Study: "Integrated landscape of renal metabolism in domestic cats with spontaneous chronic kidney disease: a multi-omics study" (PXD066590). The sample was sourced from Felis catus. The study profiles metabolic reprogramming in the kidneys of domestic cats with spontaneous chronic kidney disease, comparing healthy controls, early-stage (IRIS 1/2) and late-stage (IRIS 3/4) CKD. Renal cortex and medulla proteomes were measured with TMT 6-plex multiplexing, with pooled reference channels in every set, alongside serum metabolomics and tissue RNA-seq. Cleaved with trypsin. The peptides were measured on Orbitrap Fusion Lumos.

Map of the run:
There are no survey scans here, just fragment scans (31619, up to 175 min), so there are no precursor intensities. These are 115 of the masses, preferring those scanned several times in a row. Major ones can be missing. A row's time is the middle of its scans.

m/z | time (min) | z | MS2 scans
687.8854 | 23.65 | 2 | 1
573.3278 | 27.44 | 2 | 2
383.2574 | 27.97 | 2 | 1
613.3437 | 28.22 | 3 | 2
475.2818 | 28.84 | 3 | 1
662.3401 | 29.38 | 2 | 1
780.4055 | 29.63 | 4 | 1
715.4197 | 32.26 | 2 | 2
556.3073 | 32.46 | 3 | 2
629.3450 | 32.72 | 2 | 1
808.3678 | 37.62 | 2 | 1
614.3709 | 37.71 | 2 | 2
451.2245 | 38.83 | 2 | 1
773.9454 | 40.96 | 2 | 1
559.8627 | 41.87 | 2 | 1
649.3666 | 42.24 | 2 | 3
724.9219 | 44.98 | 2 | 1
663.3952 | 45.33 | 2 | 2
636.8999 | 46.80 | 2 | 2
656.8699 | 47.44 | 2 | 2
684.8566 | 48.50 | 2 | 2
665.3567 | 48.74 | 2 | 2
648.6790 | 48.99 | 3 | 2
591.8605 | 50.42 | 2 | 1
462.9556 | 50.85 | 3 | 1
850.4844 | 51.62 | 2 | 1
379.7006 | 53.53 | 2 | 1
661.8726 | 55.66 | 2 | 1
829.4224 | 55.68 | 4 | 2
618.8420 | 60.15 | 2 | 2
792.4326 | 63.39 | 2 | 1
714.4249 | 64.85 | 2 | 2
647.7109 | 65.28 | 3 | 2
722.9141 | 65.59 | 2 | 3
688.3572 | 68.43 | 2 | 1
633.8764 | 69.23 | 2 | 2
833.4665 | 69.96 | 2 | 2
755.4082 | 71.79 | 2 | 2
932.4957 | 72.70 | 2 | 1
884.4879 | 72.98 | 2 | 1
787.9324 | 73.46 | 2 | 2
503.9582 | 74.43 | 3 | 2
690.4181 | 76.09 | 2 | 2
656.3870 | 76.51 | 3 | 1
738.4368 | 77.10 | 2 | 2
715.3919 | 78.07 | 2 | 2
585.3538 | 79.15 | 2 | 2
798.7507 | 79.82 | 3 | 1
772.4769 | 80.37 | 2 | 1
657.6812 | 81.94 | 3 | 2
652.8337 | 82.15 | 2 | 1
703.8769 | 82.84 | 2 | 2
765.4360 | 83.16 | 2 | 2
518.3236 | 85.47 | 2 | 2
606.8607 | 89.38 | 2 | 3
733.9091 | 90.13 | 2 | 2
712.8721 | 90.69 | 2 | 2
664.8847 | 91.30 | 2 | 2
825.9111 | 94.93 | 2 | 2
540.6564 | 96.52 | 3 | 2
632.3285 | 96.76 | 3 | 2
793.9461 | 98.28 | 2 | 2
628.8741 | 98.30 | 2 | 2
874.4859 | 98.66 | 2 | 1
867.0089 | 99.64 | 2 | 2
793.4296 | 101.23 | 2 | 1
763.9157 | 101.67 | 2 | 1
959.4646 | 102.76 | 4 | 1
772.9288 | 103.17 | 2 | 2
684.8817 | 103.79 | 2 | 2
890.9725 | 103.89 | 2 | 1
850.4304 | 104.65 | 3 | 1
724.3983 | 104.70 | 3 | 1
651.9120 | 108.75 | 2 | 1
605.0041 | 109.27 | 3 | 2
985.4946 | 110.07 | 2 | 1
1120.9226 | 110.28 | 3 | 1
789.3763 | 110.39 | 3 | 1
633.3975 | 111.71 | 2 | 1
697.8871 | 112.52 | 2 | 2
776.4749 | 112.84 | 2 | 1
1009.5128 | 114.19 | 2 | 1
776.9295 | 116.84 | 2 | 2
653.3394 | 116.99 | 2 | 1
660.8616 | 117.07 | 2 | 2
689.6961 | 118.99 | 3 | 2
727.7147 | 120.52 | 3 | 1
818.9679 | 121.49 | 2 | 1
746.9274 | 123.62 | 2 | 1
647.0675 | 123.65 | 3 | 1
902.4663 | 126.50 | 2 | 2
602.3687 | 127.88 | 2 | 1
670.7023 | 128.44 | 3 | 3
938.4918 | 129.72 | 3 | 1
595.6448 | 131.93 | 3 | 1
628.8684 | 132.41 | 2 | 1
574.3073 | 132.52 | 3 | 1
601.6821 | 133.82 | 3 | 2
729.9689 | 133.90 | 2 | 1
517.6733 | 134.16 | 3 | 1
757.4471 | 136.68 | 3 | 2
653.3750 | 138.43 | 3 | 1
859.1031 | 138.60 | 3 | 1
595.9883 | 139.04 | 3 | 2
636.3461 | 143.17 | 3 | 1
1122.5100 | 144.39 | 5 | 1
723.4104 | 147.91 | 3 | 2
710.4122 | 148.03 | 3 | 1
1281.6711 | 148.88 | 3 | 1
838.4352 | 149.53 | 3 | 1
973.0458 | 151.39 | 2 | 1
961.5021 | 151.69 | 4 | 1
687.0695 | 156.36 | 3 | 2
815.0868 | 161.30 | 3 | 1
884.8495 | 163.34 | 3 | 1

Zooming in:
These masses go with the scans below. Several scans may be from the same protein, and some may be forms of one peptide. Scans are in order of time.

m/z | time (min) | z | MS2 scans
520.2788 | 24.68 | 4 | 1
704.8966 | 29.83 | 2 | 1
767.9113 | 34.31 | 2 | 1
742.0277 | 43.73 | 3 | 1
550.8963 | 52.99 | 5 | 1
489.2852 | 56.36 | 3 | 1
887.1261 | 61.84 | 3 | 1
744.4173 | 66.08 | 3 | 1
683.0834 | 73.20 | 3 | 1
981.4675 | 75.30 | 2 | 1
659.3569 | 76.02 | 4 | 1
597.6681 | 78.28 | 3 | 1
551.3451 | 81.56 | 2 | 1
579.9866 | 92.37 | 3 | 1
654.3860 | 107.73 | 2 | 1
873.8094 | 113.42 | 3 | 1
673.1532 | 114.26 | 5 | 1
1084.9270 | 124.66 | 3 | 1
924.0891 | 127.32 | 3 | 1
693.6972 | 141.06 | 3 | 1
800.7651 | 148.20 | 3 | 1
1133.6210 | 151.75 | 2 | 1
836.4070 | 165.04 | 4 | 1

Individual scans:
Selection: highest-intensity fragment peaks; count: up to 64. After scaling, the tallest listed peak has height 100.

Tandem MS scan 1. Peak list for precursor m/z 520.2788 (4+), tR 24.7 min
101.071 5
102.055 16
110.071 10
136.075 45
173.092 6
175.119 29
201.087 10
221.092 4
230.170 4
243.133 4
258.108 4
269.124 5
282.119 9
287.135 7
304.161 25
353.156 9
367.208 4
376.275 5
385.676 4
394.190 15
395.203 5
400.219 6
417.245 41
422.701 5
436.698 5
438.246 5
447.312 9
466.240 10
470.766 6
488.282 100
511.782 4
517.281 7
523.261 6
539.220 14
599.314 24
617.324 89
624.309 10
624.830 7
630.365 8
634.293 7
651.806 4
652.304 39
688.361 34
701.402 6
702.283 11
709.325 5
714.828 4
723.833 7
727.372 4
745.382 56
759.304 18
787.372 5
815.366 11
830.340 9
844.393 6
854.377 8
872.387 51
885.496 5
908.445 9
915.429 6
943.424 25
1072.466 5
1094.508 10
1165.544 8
Putative IDs:
1. (tmt)-EGTLAEPEHDSHVAK(tmt) (probable, 90%)
Source protein: PDZ domain-containing protein (PDZK1, A0ABI7ZKX1)
Interpreted peaks:
y1	376.28
y2	447.31
y6	885.50
y7++	511.78
y9++	624.83
b3	517.28
b4	630.37
b5	701.40
immonium E	102.06
immonium H	110.07
whole tag	230.17

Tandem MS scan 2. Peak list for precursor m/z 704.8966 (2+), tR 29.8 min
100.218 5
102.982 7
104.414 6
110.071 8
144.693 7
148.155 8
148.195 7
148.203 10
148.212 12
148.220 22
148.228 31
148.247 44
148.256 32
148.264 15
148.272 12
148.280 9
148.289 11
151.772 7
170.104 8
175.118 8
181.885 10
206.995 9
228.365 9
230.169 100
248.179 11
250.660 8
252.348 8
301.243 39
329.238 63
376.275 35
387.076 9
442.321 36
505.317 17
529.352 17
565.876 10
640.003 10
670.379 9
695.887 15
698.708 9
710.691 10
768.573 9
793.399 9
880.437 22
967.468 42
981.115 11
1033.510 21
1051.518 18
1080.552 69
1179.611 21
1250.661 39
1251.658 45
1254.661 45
Putative IDs:
1. (tmt)-VISSC(cam)QEK(tmt) (secure, 99%)
Source protein: Insulin like growth factor 2 receptor (IGF2R, A0ABI7ZK70)
Interpreted peaks:
y1	376.28
y2	505.32
y4	793.40
y5	880.44
y6	967.47
y7	1080.55
b1	329.24
b2	442.32
b3	529.35
b7	1033.51
a1	301.24
parent-H2O++	695.89
whole tag	230.17

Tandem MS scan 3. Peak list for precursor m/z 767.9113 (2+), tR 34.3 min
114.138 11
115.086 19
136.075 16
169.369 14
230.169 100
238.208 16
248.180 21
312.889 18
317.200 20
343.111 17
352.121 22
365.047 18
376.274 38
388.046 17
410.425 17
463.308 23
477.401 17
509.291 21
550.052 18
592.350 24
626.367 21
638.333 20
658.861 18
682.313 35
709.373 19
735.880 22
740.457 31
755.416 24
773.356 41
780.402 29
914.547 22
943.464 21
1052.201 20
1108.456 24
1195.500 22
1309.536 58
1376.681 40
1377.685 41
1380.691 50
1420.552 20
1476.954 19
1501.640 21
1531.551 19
Putative IDs:
1. (tmt)-SGYTAAYSEK(tmt) (secure, 99%)
Source protein: Insulin like growth factor 2 receptor (IGF2R, A0ABI7ZK70)
Interpreted peaks:
y1	376.27
y3	592.35
y4	755.42
b1	317.20
b4	638.33
b5	709.37
b6	780.40
b7	943.46
a3	509.29
immonium Y	136.08
whole tag	230.17

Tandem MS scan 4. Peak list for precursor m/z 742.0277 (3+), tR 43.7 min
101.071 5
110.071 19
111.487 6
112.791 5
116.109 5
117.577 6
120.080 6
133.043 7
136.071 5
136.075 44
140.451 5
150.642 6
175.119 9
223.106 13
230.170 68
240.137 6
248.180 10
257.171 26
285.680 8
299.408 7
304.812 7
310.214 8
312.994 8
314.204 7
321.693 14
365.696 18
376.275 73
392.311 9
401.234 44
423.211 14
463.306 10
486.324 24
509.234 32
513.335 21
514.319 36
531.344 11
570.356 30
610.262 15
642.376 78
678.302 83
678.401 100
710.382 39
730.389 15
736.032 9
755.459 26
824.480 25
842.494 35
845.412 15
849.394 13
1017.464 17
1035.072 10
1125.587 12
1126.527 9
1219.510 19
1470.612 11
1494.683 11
Putative IDs:
1. (tmt)-GNIQLSYSDGDDC(cam)GHK(tmt) (secure, 99%)
Source protein: Insulin like growth factor 2 receptor (IGF2R, A0ABI7ZK70)
Interpreted peaks:
y1	376.28
y2	513.34
y2++	257.17
y3	570.36
y3++	285.68
y4	730.39
y4++	365.70
y5	845.41
y5++	423.21
y7	1017.46
y7++	509.23
y9	1219.51
y9++	610.26
b2	401.23
b3	514.32
b4	642.38
b5	755.46
b6	842.49
b12	1494.68
b6-H2O	824.48
a3	486.32
parent-H2O+++	736.03
immonium Q	101.07
immonium H	110.07
immonium C(cam)	133.04
immonium Y	136.08
whole tag	230.17

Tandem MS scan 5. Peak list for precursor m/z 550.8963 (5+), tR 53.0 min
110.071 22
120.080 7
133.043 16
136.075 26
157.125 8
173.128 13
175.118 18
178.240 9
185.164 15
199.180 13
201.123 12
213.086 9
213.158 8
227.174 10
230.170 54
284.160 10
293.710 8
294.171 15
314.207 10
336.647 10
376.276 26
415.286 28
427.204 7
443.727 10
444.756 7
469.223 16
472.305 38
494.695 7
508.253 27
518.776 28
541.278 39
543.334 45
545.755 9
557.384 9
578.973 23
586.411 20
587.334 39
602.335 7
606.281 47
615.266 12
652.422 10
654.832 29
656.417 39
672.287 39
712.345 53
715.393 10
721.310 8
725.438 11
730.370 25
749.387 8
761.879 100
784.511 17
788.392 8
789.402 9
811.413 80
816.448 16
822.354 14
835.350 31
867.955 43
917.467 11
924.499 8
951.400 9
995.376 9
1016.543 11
Putative IDs:
1. K(tmt)GGDQTSLLVVDK(tmt)ETDHMYR (secure, 99%)
Source protein: PDZ domain-containing protein (PDZK1, A0ABI7ZKX1)
Interpreted peaks:
y1	175.12
y3	469.22
y4	606.28
y5	721.31
y6	822.35
y7	951.40
y8++	654.83
y9++	712.35
y10++	761.88
y10+++	508.25
y11++	811.41
y11+++	541.28
y12++	867.96
y12+++	578.97
y13++	924.50
b2	415.29
b3	472.31
b4	587.33
b4++	294.17
b5	715.39
b6	816.45
b7-NH3++	443.73
internal SL-CO	173.13
internal LV-CO	185.16
internal LL-CO	199.18
internal SL	201.12
internal LV	213.16
internal LL	227.17
internal SLL	314.21
internal DK(tmt)E	602.34
immonium H	110.07
immonium Y	136.08
whole tag	230.17

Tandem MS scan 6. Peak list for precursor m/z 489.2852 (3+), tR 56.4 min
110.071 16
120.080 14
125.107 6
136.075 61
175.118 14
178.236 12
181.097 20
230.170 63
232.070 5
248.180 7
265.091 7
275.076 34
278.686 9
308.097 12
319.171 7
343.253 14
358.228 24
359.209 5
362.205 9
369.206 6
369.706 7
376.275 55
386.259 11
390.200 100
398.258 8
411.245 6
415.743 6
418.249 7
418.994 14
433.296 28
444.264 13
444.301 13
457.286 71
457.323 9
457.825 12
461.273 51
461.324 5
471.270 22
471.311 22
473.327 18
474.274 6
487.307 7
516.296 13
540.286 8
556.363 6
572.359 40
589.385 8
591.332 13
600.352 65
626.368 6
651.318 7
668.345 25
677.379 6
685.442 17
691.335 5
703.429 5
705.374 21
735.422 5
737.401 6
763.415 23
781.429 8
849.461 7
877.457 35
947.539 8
Putative IDs:
1. (tmt)-LQEYNVGGK(tmt) (secure, 99%)
Source protein: Large proline-rich protein BAG6 (BAG6, A0ABI7ZFA7)
Interpreted peaks:
y1	376.28
y2	433.30
y4	589.39
y5	703.43
b1	343.25
b2	471.31
b3	600.35
b4	763.42
b5	877.46
y6-NH3	849.46
a3	572.36
a4	735.42
immonium Y	136.08
whole tag	230.17

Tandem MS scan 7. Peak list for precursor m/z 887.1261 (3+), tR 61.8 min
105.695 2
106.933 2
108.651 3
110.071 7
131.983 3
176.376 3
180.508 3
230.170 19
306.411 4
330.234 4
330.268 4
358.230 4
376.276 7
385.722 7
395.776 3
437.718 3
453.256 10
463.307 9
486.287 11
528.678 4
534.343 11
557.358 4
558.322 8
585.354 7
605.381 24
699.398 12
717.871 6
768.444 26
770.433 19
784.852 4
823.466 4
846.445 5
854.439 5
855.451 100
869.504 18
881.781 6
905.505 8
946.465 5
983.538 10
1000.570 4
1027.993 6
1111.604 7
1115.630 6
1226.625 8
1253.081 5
Putative IDs:
1. (tmt)-GAQVNAVNQN(deam)GC(cam)TPLHYAASK(tmt) (secure, 98%)
Source protein: Proteasome 26S subunit, non-ATPase 10 (PSMD10, A0ABI7XHB5)
Interpreted peaks:
y1	376.28
y2	463.31
y3	534.34
y4	605.38
y5	768.44
y6	905.51
y6++	453.26
y8	1115.63
y8++	558.32
b2	358.23
b3	486.29
b4	585.35
b5	699.40
b6	770.43
b7	869.50
b8	983.54
b9	1111.60
b10	1226.63
b16++	946.47
b17++	1027.99
y7-H2O	1000.57
a2	330.23
a4	557.36
immonium H	110.07
whole tag	230.17

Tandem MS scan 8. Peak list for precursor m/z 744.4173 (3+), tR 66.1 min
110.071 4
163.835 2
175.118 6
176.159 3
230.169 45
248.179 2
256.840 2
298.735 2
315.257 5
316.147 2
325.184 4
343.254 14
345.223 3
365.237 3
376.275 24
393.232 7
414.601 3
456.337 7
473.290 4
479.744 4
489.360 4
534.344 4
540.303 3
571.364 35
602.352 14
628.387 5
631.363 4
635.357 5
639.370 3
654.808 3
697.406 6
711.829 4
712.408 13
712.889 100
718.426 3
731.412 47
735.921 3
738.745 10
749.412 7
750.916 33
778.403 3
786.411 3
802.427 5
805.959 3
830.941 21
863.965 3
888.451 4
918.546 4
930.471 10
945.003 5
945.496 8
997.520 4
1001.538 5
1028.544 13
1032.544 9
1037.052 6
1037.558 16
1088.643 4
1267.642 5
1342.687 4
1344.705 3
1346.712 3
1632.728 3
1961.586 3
Putative IDs:
1. (tmt)-LLDGPSTDK(tmt)DPEEK(tmt) (secure, 99%)
Source protein: Transcription elongation factor A1 (TCEA1, A0ABI7Y3J7)
Interpreted peaks:
y1	376.28
y4	731.41
y6++	602.35
y10++	802.43
y11++	830.94
y12++	888.45
y13++	945.00
b1	343.25
b2	456.34
b3	571.36
b4	628.39
b8	1028.54
b10++	750.92
b12++	863.97
a1	315.26
parent-NH3+++	738.75
internal DK(tmt)	473.29
whole tag	230.17

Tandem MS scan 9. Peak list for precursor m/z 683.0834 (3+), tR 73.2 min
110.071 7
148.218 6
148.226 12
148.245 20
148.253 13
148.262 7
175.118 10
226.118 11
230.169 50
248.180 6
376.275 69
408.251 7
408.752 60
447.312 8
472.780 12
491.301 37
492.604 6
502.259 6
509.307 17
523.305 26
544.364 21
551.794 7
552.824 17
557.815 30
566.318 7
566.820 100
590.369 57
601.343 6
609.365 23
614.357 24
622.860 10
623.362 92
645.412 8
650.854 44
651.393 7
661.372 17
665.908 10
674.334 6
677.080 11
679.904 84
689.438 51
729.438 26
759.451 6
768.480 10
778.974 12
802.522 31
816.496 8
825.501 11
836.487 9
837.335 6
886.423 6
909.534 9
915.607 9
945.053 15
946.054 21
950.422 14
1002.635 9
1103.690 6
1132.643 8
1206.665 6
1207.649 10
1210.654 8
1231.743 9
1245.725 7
Putative IDs:
1. (tmt)-K(tmt)GGDQTSLLVVDK(tmt) (secure, 99%)
Source protein: PDZ domain-containing protein (PDZK1, A0ABI7ZKX1)
Interpreted peaks:
y1	376.28
y2	491.30
y3	590.37
y4	689.44
y5	802.52
y6	915.61
y7	1002.64
y8	1103.69
y9	1231.74
b4	816.50
b4++	408.75
b5++	472.78
b6++	523.31
b7	1132.64
b7++	566.82
b8	1245.73
b8++	623.36
b9++	679.90
b10++	729.44
b11++	778.97
b12++	836.49
b7-H2O++	557.82
b8-H2O++	614.36
parent-H2O+++	677.08
whole tag	230.17

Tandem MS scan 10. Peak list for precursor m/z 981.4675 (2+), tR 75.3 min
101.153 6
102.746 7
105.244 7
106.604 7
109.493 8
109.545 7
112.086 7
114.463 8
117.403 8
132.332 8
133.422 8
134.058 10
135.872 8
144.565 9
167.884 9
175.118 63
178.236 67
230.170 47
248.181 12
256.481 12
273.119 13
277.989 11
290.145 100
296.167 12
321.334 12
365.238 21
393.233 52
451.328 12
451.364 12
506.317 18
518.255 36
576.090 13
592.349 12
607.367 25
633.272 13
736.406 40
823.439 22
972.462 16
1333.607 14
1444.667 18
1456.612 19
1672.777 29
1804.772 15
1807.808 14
Putative IDs:
1. (tmt)-YLTESYGTGQDIDDR (secure, 99%)
Source protein: Unconventional myosin-VI (MYO6, A0ABI7XDY8)
Interpreted peaks:
y1	175.12
y2	290.15
y4	518.26
y13	1456.61
b1	393.23
b2	506.32
b3	607.37
b4	736.41
b5	823.44
b11	1444.67
b13	1672.78
y2-NH3	273.12
a1	365.24
parent-H2O++	972.46
immonium R-NH3	112.09
whole tag	230.17

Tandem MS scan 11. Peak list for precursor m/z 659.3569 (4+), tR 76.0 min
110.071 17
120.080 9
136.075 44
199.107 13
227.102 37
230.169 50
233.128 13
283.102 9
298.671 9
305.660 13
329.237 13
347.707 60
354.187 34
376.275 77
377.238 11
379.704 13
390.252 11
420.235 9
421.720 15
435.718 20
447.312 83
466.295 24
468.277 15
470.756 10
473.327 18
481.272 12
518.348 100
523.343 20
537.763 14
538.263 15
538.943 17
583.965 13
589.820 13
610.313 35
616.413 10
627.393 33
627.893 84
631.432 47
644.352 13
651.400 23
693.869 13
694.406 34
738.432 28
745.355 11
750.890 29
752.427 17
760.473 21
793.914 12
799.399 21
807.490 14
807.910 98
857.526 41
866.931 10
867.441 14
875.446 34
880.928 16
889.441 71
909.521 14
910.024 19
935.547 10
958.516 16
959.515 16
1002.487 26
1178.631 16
Putative IDs:
1. (tmt)-VHLDIQGGEHANNYPEIAAK(tmt) (secure, 99%)
Source protein: GOLD domain-containing protein (TMED4, A0ABI7XRY0)
Interpreted peaks:
y1	376.28
y2	447.31
y3	518.35
y4	631.43
y5	760.47
y6	857.53
b1	329.24
b2	466.30
b4	694.41
b4++	347.71
b5	807.49
b6	935.55
b6++	468.28
b9	1178.63
b9++	589.82
b11++	693.87
b12++	750.89
b13++	807.91
b13+++	538.94
b14++	889.44
b16++	1002.49
b13-NH3++	799.40
b14-NH3++	880.93
internal PE-CO	199.11
internal PE	227.10
immonium H	110.07
immonium Y	136.08
whole tag	230.17

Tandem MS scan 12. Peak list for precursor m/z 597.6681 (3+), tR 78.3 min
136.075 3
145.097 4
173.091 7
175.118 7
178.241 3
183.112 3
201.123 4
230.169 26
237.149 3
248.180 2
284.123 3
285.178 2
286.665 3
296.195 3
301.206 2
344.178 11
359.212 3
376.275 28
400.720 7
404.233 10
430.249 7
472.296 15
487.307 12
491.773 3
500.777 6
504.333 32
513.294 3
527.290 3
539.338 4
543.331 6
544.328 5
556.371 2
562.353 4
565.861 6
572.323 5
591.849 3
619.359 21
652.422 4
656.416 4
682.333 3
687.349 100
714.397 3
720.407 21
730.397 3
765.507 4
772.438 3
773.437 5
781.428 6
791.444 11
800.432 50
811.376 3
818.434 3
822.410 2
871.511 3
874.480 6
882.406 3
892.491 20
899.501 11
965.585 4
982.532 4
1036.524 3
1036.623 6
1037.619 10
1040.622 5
Putative IDs:
1. (tmt)-SSPADLVTATDQK(tmt) (secure, 99%)
Source protein: Inositol-1-monophosphatase (IMPA1, A0ABI7W7E2)
Interpreted peaks:
y1	376.28
y2	504.33
y3	619.36
y4	720.41
y5	791.44
y6	892.49
b2	404.23
b4	572.32
b5	687.35
b6	800.43
b7	899.50
y2-NH3	487.31
y5-H2O	773.44
y6-H2O	874.48
b8-H2O	982.53
a4	544.33
a6	772.44
a7	871.51
internal TA-CO	145.10
internal TA	173.09
internal VT-H2O	183.11
internal VT	201.12
internal PAD	284.12
whole tag	230.17

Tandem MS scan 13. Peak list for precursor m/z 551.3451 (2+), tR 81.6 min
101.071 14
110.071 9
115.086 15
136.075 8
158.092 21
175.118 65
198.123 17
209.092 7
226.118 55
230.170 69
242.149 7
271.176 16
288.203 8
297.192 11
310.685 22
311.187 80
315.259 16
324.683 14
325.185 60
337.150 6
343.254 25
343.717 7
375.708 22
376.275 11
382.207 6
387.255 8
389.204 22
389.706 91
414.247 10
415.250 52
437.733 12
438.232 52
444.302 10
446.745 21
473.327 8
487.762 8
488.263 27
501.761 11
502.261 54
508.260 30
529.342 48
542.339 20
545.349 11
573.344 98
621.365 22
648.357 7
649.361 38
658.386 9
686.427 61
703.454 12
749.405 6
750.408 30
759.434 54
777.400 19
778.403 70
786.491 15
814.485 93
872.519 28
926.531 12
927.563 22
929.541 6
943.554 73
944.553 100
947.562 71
Putative IDs:
1. (tmt)-LTELQLR (secure, 99%)
Source protein: GOLD domain-containing protein (TMED4, A0ABI7XRY0)
Interpreted peaks:
y1	175.12
y2	288.20
y4	529.34
y5	658.39
y6	759.43
b1	343.25
b2	444.30
b3	573.34
b4	686.43
b5	814.49
b6	927.56
y1-NH3	158.09
y2-NH3	271.18
a1	315.26
a3	545.35
a5	786.49
parent-H2O++	542.34
immonium Q	101.07
whole tag	230.17

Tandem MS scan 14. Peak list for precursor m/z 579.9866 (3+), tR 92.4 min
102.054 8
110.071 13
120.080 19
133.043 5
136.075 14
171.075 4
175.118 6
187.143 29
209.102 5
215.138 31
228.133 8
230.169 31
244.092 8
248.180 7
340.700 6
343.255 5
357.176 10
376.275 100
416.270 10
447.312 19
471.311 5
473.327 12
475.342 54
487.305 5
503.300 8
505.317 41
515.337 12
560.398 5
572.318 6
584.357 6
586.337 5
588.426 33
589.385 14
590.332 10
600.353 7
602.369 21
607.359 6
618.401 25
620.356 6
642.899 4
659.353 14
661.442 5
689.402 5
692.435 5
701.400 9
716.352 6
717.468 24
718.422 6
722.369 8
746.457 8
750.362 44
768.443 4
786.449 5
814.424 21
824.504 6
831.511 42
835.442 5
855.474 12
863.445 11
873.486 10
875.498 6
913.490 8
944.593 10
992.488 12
Putative IDs:
1. (tmt)-SVSSC(cam)IEQLEK(tmt) (secure, 99%)
Source protein: Huntingtin interacting protein 1 (HIP1, A0ABI7WAI4)
Interpreted peaks:
y1	376.28
y2	505.32
y3	618.40
y4	746.46
y5	875.50
b2	416.27
b3	503.30
b4	590.33
b5	750.36
b6	863.45
b7	992.49
y2-H2O	487.31
b4-H2O	572.32
a5	722.37
immonium E	102.05
immonium C(cam)	133.04
whole tag	230.17

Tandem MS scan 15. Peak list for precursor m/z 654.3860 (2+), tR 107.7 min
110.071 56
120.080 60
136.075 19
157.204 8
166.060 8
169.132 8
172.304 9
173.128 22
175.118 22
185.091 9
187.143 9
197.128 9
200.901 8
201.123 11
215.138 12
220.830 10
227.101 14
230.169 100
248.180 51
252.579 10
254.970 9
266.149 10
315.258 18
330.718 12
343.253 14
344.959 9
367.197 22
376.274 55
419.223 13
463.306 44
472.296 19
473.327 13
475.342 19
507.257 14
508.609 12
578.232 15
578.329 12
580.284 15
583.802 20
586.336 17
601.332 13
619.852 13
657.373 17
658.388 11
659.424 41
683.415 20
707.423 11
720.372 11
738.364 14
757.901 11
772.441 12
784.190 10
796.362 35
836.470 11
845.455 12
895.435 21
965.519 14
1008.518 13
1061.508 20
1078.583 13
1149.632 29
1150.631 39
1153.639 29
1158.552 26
Putative IDs:
1. (tmt)-IEEMLSK(tmt) (probable, 95%)
Source protein: Huntingtin interacting protein 1 (HIP1, A0ABI7WAI4)
Interpreted peaks:
y1	376.27
y2	463.31
y4	707.42
y5	836.47
y6	965.52
b1	343.25
b2	472.30
b3	601.33
b5	845.46
a1	315.26
whole tag	230.17

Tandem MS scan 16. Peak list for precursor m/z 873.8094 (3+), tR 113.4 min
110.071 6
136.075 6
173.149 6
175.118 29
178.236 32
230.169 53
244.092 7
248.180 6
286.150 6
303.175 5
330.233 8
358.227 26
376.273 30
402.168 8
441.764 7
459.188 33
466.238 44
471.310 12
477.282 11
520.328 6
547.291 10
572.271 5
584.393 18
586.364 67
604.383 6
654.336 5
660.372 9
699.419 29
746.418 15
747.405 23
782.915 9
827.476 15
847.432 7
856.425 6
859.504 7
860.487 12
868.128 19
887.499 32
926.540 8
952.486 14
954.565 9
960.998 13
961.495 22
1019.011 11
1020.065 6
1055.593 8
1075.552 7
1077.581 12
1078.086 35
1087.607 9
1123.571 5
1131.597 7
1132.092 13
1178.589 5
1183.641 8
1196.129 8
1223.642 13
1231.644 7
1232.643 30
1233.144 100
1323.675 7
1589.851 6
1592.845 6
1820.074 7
Putative IDs:
1. (tmt)-QLLDQVEQIQK(tmt)EQDYQR (secure, 99%)
Source protein: GOLD domain-containing protein (TMED4, A0ABI7XRY0)
Interpreted peaks:
y1	175.12
y2	303.18
y3	466.24
y8	1323.68
y10++	782.92
y11++	847.43
y13++	961.00
y16++	1131.60
b1	358.23
b2	471.31
b3	584.39
b4	699.42
b5	827.48
b6	926.54
b7	1055.59
b8	1183.64
b13++	1020.07
b14++	1077.58
y2-NH3	286.15
y7-NH3	1178.59
y13-NH3++	952.49
a1	330.23
parent-NH3+++	868.13
immonium Y	136.08
whole tag	230.17
y13++ iso1	961.50
y16++ iso1	1132.09

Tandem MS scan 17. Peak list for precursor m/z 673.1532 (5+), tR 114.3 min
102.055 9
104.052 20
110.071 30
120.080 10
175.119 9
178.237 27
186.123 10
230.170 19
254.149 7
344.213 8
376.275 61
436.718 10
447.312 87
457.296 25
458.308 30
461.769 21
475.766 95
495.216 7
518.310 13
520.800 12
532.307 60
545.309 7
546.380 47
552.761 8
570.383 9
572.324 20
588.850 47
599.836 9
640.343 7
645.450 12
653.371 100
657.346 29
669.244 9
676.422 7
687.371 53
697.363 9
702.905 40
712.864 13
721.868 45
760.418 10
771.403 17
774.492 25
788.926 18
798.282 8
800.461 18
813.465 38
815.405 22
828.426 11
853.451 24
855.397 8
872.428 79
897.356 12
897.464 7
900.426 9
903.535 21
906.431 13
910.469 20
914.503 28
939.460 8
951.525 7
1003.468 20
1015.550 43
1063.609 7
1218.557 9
Putative IDs:
1. (tmt)-AGVLAGDHLIEVN(deam)GENVEDASHEEVVAK(tmt) at M+1 (probable, 90%)
Source protein: PDZ domain-containing protein (PDZK1, A0ABI7ZKX1)
Interpreted peaks:
y1	376.28
y2	447.31
y3	546.38
y4	645.45
y5	774.49
y6	903.54
y7++	520.80
y9++	599.84
y10++	657.35
y11++	721.87
y12++	771.40
y13++	828.43
b3	457.30
b4	570.38
b7	813.47
b8++	475.77
b9	1063.61
b9++	532.31
b10++	588.85
b11++	653.37
b12++	702.91
b13++	760.42
b14++	788.93
b15++	853.45
b16++	910.47
y11-H2O++	712.86
internal HEEV	495.22
immonium E	102.06
immonium H	110.07
whole tag	230.17

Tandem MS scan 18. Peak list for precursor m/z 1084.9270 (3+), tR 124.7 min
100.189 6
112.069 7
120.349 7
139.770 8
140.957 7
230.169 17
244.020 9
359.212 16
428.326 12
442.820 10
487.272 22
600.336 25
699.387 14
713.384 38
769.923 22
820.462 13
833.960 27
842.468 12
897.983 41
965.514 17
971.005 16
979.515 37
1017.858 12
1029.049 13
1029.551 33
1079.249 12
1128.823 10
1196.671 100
Putative IDs:
1. (tmt)-EQPEK(tmt)EPELQQYVPQLQNNTILR (probable, 90%)
Source protein: Eukaryotic translation initiation factor 3 subunit A (EIF3A, A0ABI7WQT7)
Interpreted peaks:
y10	1196.67
b1	359.21
b2	487.27
b6++	600.34
b8++	713.38
b9++	769.92
b10++	833.96
b11++	897.98
b12++	979.52
b13++	1029.05
b12-NH3++	971.01
parent-NH3+++	1079.25
whole tag	230.17

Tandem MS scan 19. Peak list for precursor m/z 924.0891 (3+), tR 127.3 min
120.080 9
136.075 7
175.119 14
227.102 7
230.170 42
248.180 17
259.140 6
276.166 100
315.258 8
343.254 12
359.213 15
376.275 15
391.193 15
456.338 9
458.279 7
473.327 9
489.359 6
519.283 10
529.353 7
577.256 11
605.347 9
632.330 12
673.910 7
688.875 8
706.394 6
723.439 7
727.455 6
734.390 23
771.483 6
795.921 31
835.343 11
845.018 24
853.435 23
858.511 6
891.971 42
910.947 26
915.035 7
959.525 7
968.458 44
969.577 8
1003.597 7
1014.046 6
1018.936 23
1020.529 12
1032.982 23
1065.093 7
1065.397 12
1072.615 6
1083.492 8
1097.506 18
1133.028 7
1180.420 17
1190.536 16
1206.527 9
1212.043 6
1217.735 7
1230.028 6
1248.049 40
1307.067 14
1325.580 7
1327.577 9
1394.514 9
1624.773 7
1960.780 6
Putative IDs:
1. (tmt)-EVFEFRPELVDDDDEEADDTR (secure, 99%)
Source protein: Zinc finger CCCH domain-containing protein 15 (ZC3H15, A0ABI7YJN7)
Interpreted peaks:
y1	175.12
y2	276.17
y3	391.19
y5	577.26
y7	835.34
y9	1065.40
y10	1180.42
y12	1394.51
y17++	1018.94
y20++	1206.53
b1	359.21
b2	458.28
b3	605.35
b4	734.39
b6++	519.28
b8++	632.33
b9++	688.88
b11++	795.92
b12++	853.44
b13++	910.95
b14++	968.46
b15++	1032.98
b16++	1097.51
b17++	1133.03
b18++	1190.54
b19++	1248.05
y2-NH3	259.14
b6-NH3	1020.53
a4	706.39
internal PE	227.10
immonium F	120.08
whole tag	230.17

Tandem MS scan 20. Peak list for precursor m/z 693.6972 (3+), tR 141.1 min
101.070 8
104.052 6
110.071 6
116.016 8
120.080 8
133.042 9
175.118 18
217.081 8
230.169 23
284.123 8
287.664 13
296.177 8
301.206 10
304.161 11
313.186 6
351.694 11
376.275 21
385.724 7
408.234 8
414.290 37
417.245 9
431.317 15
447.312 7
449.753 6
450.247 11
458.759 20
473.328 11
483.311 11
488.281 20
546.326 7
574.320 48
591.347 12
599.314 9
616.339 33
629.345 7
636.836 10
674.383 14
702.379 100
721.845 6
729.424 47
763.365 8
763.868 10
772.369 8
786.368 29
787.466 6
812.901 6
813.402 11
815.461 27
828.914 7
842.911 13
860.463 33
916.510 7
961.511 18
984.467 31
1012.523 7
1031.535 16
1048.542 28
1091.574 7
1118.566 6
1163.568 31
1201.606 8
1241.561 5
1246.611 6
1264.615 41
Putative IDs:
1. (tmt)-ALC(cam)QITDSTMLQAIER (secure, 99%)
Source protein: Coatomer subunit gamma (COPG1, A0ABI7WWD7)
Interpreted peaks:
y1	175.12
y2	304.16
y3	417.25
y4	488.28
y5	616.34
y6	729.42
y7	860.46
y8	961.51
y9	1048.54
y10	1163.57
y11	1264.62
b1	301.21
b2	414.29
b3	574.32
b4	702.38
b5	815.46
b6	916.51
b7	1031.54
b8	1118.57
y5-NH3	599.31
y11-H2O	1246.61
b9-H2O	1201.61
a3	546.33
a4	674.38
a5	787.47
internal TD	217.08
internal LQA	313.19
immonium Q	101.07
immonium M	104.05
immonium C(cam)	133.04
whole tag	230.17

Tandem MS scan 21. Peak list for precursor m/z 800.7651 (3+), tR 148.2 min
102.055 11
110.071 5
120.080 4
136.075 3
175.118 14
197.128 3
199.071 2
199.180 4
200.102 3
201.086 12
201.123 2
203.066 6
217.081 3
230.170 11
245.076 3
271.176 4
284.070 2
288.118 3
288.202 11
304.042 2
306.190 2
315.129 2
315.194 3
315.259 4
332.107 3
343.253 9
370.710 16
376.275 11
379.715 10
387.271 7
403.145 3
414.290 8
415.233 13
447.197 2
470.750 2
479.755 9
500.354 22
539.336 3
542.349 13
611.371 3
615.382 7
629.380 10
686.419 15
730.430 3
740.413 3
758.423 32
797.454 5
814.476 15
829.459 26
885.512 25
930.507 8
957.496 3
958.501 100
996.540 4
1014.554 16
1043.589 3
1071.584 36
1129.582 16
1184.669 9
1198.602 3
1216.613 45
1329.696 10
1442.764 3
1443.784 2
Putative IDs:
1. (tmt)-IAQSEAELISDEAQADLVLR (secure, 99%)
Source protein: Unconventional myosin-VI (MYO6, A0ABI7XDY8)
Interpreted peaks:
y1	175.12
y2	288.20
y3	387.27
y4	500.35
y5	615.38
y6	686.42
y7	814.48
y8	885.51
y9	1014.55
y10	1129.58
y11	1216.61
y12	1329.70
b1	343.25
b2	414.29
b3	542.35
b4	629.38
b5	758.42
b6	829.46
b7	958.50
b8	1071.58
b9	1184.67
y2-NH3	271.18
y7-NH3	797.45
y9-H2O	996.54
y11-H2O	1198.60
b4-H2O	611.37
b5-H2O	740.41
a1	315.26
a5	730.43
a7	930.51
a8	1043.59
internal SE-H2O	199.07
internal AQ	200.10
internal EA	201.09
internal IS	201.12
internal SD	203.07
internal SE	217.08
internal DE	245.08
internal SEA	288.12
internal QAD	315.13
internal SDE	332.11
internal SDEA	403.15
immonium E	102.06
whole tag	230.17

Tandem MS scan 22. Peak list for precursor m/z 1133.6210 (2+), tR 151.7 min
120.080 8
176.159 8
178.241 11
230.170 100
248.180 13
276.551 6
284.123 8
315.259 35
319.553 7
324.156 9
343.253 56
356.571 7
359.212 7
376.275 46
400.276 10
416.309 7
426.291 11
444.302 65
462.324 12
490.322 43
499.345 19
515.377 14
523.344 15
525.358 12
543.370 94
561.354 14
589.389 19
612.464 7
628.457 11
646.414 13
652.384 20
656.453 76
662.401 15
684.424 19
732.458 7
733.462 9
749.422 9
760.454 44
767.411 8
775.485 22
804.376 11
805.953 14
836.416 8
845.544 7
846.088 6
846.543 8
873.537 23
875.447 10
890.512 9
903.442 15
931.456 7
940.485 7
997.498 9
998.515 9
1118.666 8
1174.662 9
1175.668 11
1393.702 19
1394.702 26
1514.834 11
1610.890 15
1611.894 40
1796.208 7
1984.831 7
Putative IDs:
1. (tmt)-LFVGNLPADITEDEFK(tmt) (secure, 99%)
Source protein: RRM domain-containing protein (SFPQ, A0ABI7ZG06)
Interpreted peaks:
y1	376.28
y2	523.34
y3	652.38
y4	767.41
y6	997.50
y10	1393.70
b1	343.25
b2	490.32
b3	589.39
b4	646.41
b5	760.45
b6	873.54
a1	315.26
a2	462.32
a5	732.46
a6	845.54
internal PAD	284.12
immonium F	120.08
whole tag	230.17
y10 iso1	1394.70

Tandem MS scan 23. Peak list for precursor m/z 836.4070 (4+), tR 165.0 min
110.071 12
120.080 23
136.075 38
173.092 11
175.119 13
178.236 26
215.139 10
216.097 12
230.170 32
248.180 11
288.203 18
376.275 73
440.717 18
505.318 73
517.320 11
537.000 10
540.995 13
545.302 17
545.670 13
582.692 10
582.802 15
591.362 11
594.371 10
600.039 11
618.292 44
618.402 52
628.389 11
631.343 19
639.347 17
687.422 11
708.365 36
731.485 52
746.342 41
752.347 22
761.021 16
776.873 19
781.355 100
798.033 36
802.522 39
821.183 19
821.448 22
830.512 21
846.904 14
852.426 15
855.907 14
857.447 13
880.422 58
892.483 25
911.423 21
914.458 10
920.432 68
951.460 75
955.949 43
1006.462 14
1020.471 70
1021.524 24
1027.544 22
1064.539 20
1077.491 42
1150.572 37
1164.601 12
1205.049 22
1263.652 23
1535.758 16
Putative IDs:
1. (tmt)-TGDDYVAIGADEEELGSQIEEAIYQEIR (secure, 99%)
Source protein: Transcription elongation factor A1 (TCEA1, A0ABI7Y3J7)
Interpreted peaks:
y1	175.12
y2	288.20
y4	545.30
y5	708.37
y6	821.45
y7	892.48
y8	1021.52
y9	1150.57
y10	1263.65
y13	1535.76
b4	618.29
b5	781.36
b6	880.42
b7	951.46
b8	1064.54
a6	852.43
immonium Y	136.08
whole tag	230.17

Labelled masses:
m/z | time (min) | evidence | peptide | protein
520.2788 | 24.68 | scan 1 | (tmt)-EGTLAEPEHDSHVAK(tmt) | PDZK1
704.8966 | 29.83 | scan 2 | (tmt)-VISSC(cam)QEK(tmt) | IGF2R
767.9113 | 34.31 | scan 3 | (tmt)-SGYTAAYSEK(tmt) | IGF2R
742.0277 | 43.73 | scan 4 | (tmt)-GNIQLSYSDGDDC(cam)GHK(tmt) | IGF2R
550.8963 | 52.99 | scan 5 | K(tmt)GGDQTSLLVVDK(tmt)ETDHMYR | PDZK1
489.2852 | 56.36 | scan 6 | (tmt)-LQEYNVGGK(tmt) | BAG6
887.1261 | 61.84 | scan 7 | (tmt)-GAQVNAVNQN(deam)GC(cam)TPLHYAASK(tmt) | PSMD10
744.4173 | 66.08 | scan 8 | (tmt)-LLDGPSTDK(tmt)DPEEK(tmt) | TCEA1
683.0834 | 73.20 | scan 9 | (tmt)-K(tmt)GGDQTSLLVVDK(tmt) | PDZK1
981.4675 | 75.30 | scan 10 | (tmt)-YLTESYGTGQDIDDR | MYO6
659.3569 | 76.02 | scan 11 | (tmt)-VHLDIQGGEHANNYPEIAAK(tmt) | TMED4
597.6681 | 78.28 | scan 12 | (tmt)-SSPADLVTATDQK(tmt) | IMPA1
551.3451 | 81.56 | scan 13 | (tmt)-LTELQLR | TMED4
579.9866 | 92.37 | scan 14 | (tmt)-SVSSC(cam)IEQLEK(tmt) | HIP1
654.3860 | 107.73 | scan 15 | (tmt)-IEEMLSK(tmt) | HIP1
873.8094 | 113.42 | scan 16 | (tmt)-QLLDQVEQIQK(tmt)EQDYQR | TMED4
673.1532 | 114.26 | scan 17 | (tmt)-AGVLAGDHLIEVN(deam)GENVEDASHEEVVAK(tmt) at M+1 | PDZK1
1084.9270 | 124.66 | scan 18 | (tmt)-EQPEK(tmt)EPELQQYVPQLQNNTILR | EIF3A
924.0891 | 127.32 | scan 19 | (tmt)-EVFEFRPELVDDDDEEADDTR | ZC3H15
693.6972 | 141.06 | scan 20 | (tmt)-ALC(cam)QITDSTMLQAIER | COPG1
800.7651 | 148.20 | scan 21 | (tmt)-IAQSEAELISDEAQADLVLR | MYO6
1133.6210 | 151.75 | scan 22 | (tmt)-LFVGNLPADITEDEFK(tmt) | SFPQ
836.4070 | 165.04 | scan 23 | (tmt)-TGDDYVAIGADEEELGSQIEEAIYQEIR | TCEA1

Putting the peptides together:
- Scans 1, 5, 9 and 17: 4 peptides of PDZ domain-containing protein (PDZK1, A0ABI7ZKX1). These scans cover residues 247-274, 385-404 and 559-573 of its 592 residues.
- Scans 2, 3 and 4: 3 peptides of Insulin like growth factor 2 receptor (IGF2R, A0ABI7ZK70). These scans cover residues 564-579, 1282-1289 and 1540-1549 of its 2587 residues.
- Scans 8 and 23: 2 peptides of Transcription elongation factor A1 (TCEA1, A0ABI7Y3J7). These scans cover residues 76-89 and 154-181 of its 402 residues.
- Scans 10 and 21: 2 peptides of Unconventional myosin-VI (MYO6, A0ABI7XDY8). These scans cover residues 167-181 and 1016-1035 of its 1294 residues.
- Scans 11, 13 and 16: 3 peptides of GOLD domain-containing protein (TMED4, A0ABI7XRY0). These scans cover residues 130-149, 152-158 and 161-177 of its 226 residues.
- Scans 14 and 15: 2 peptides of Huntingtin interacting protein 1 (HIP1, A0ABI7WAI4). These scans cover residues 663-673 and 800-806 of its 1036 residues.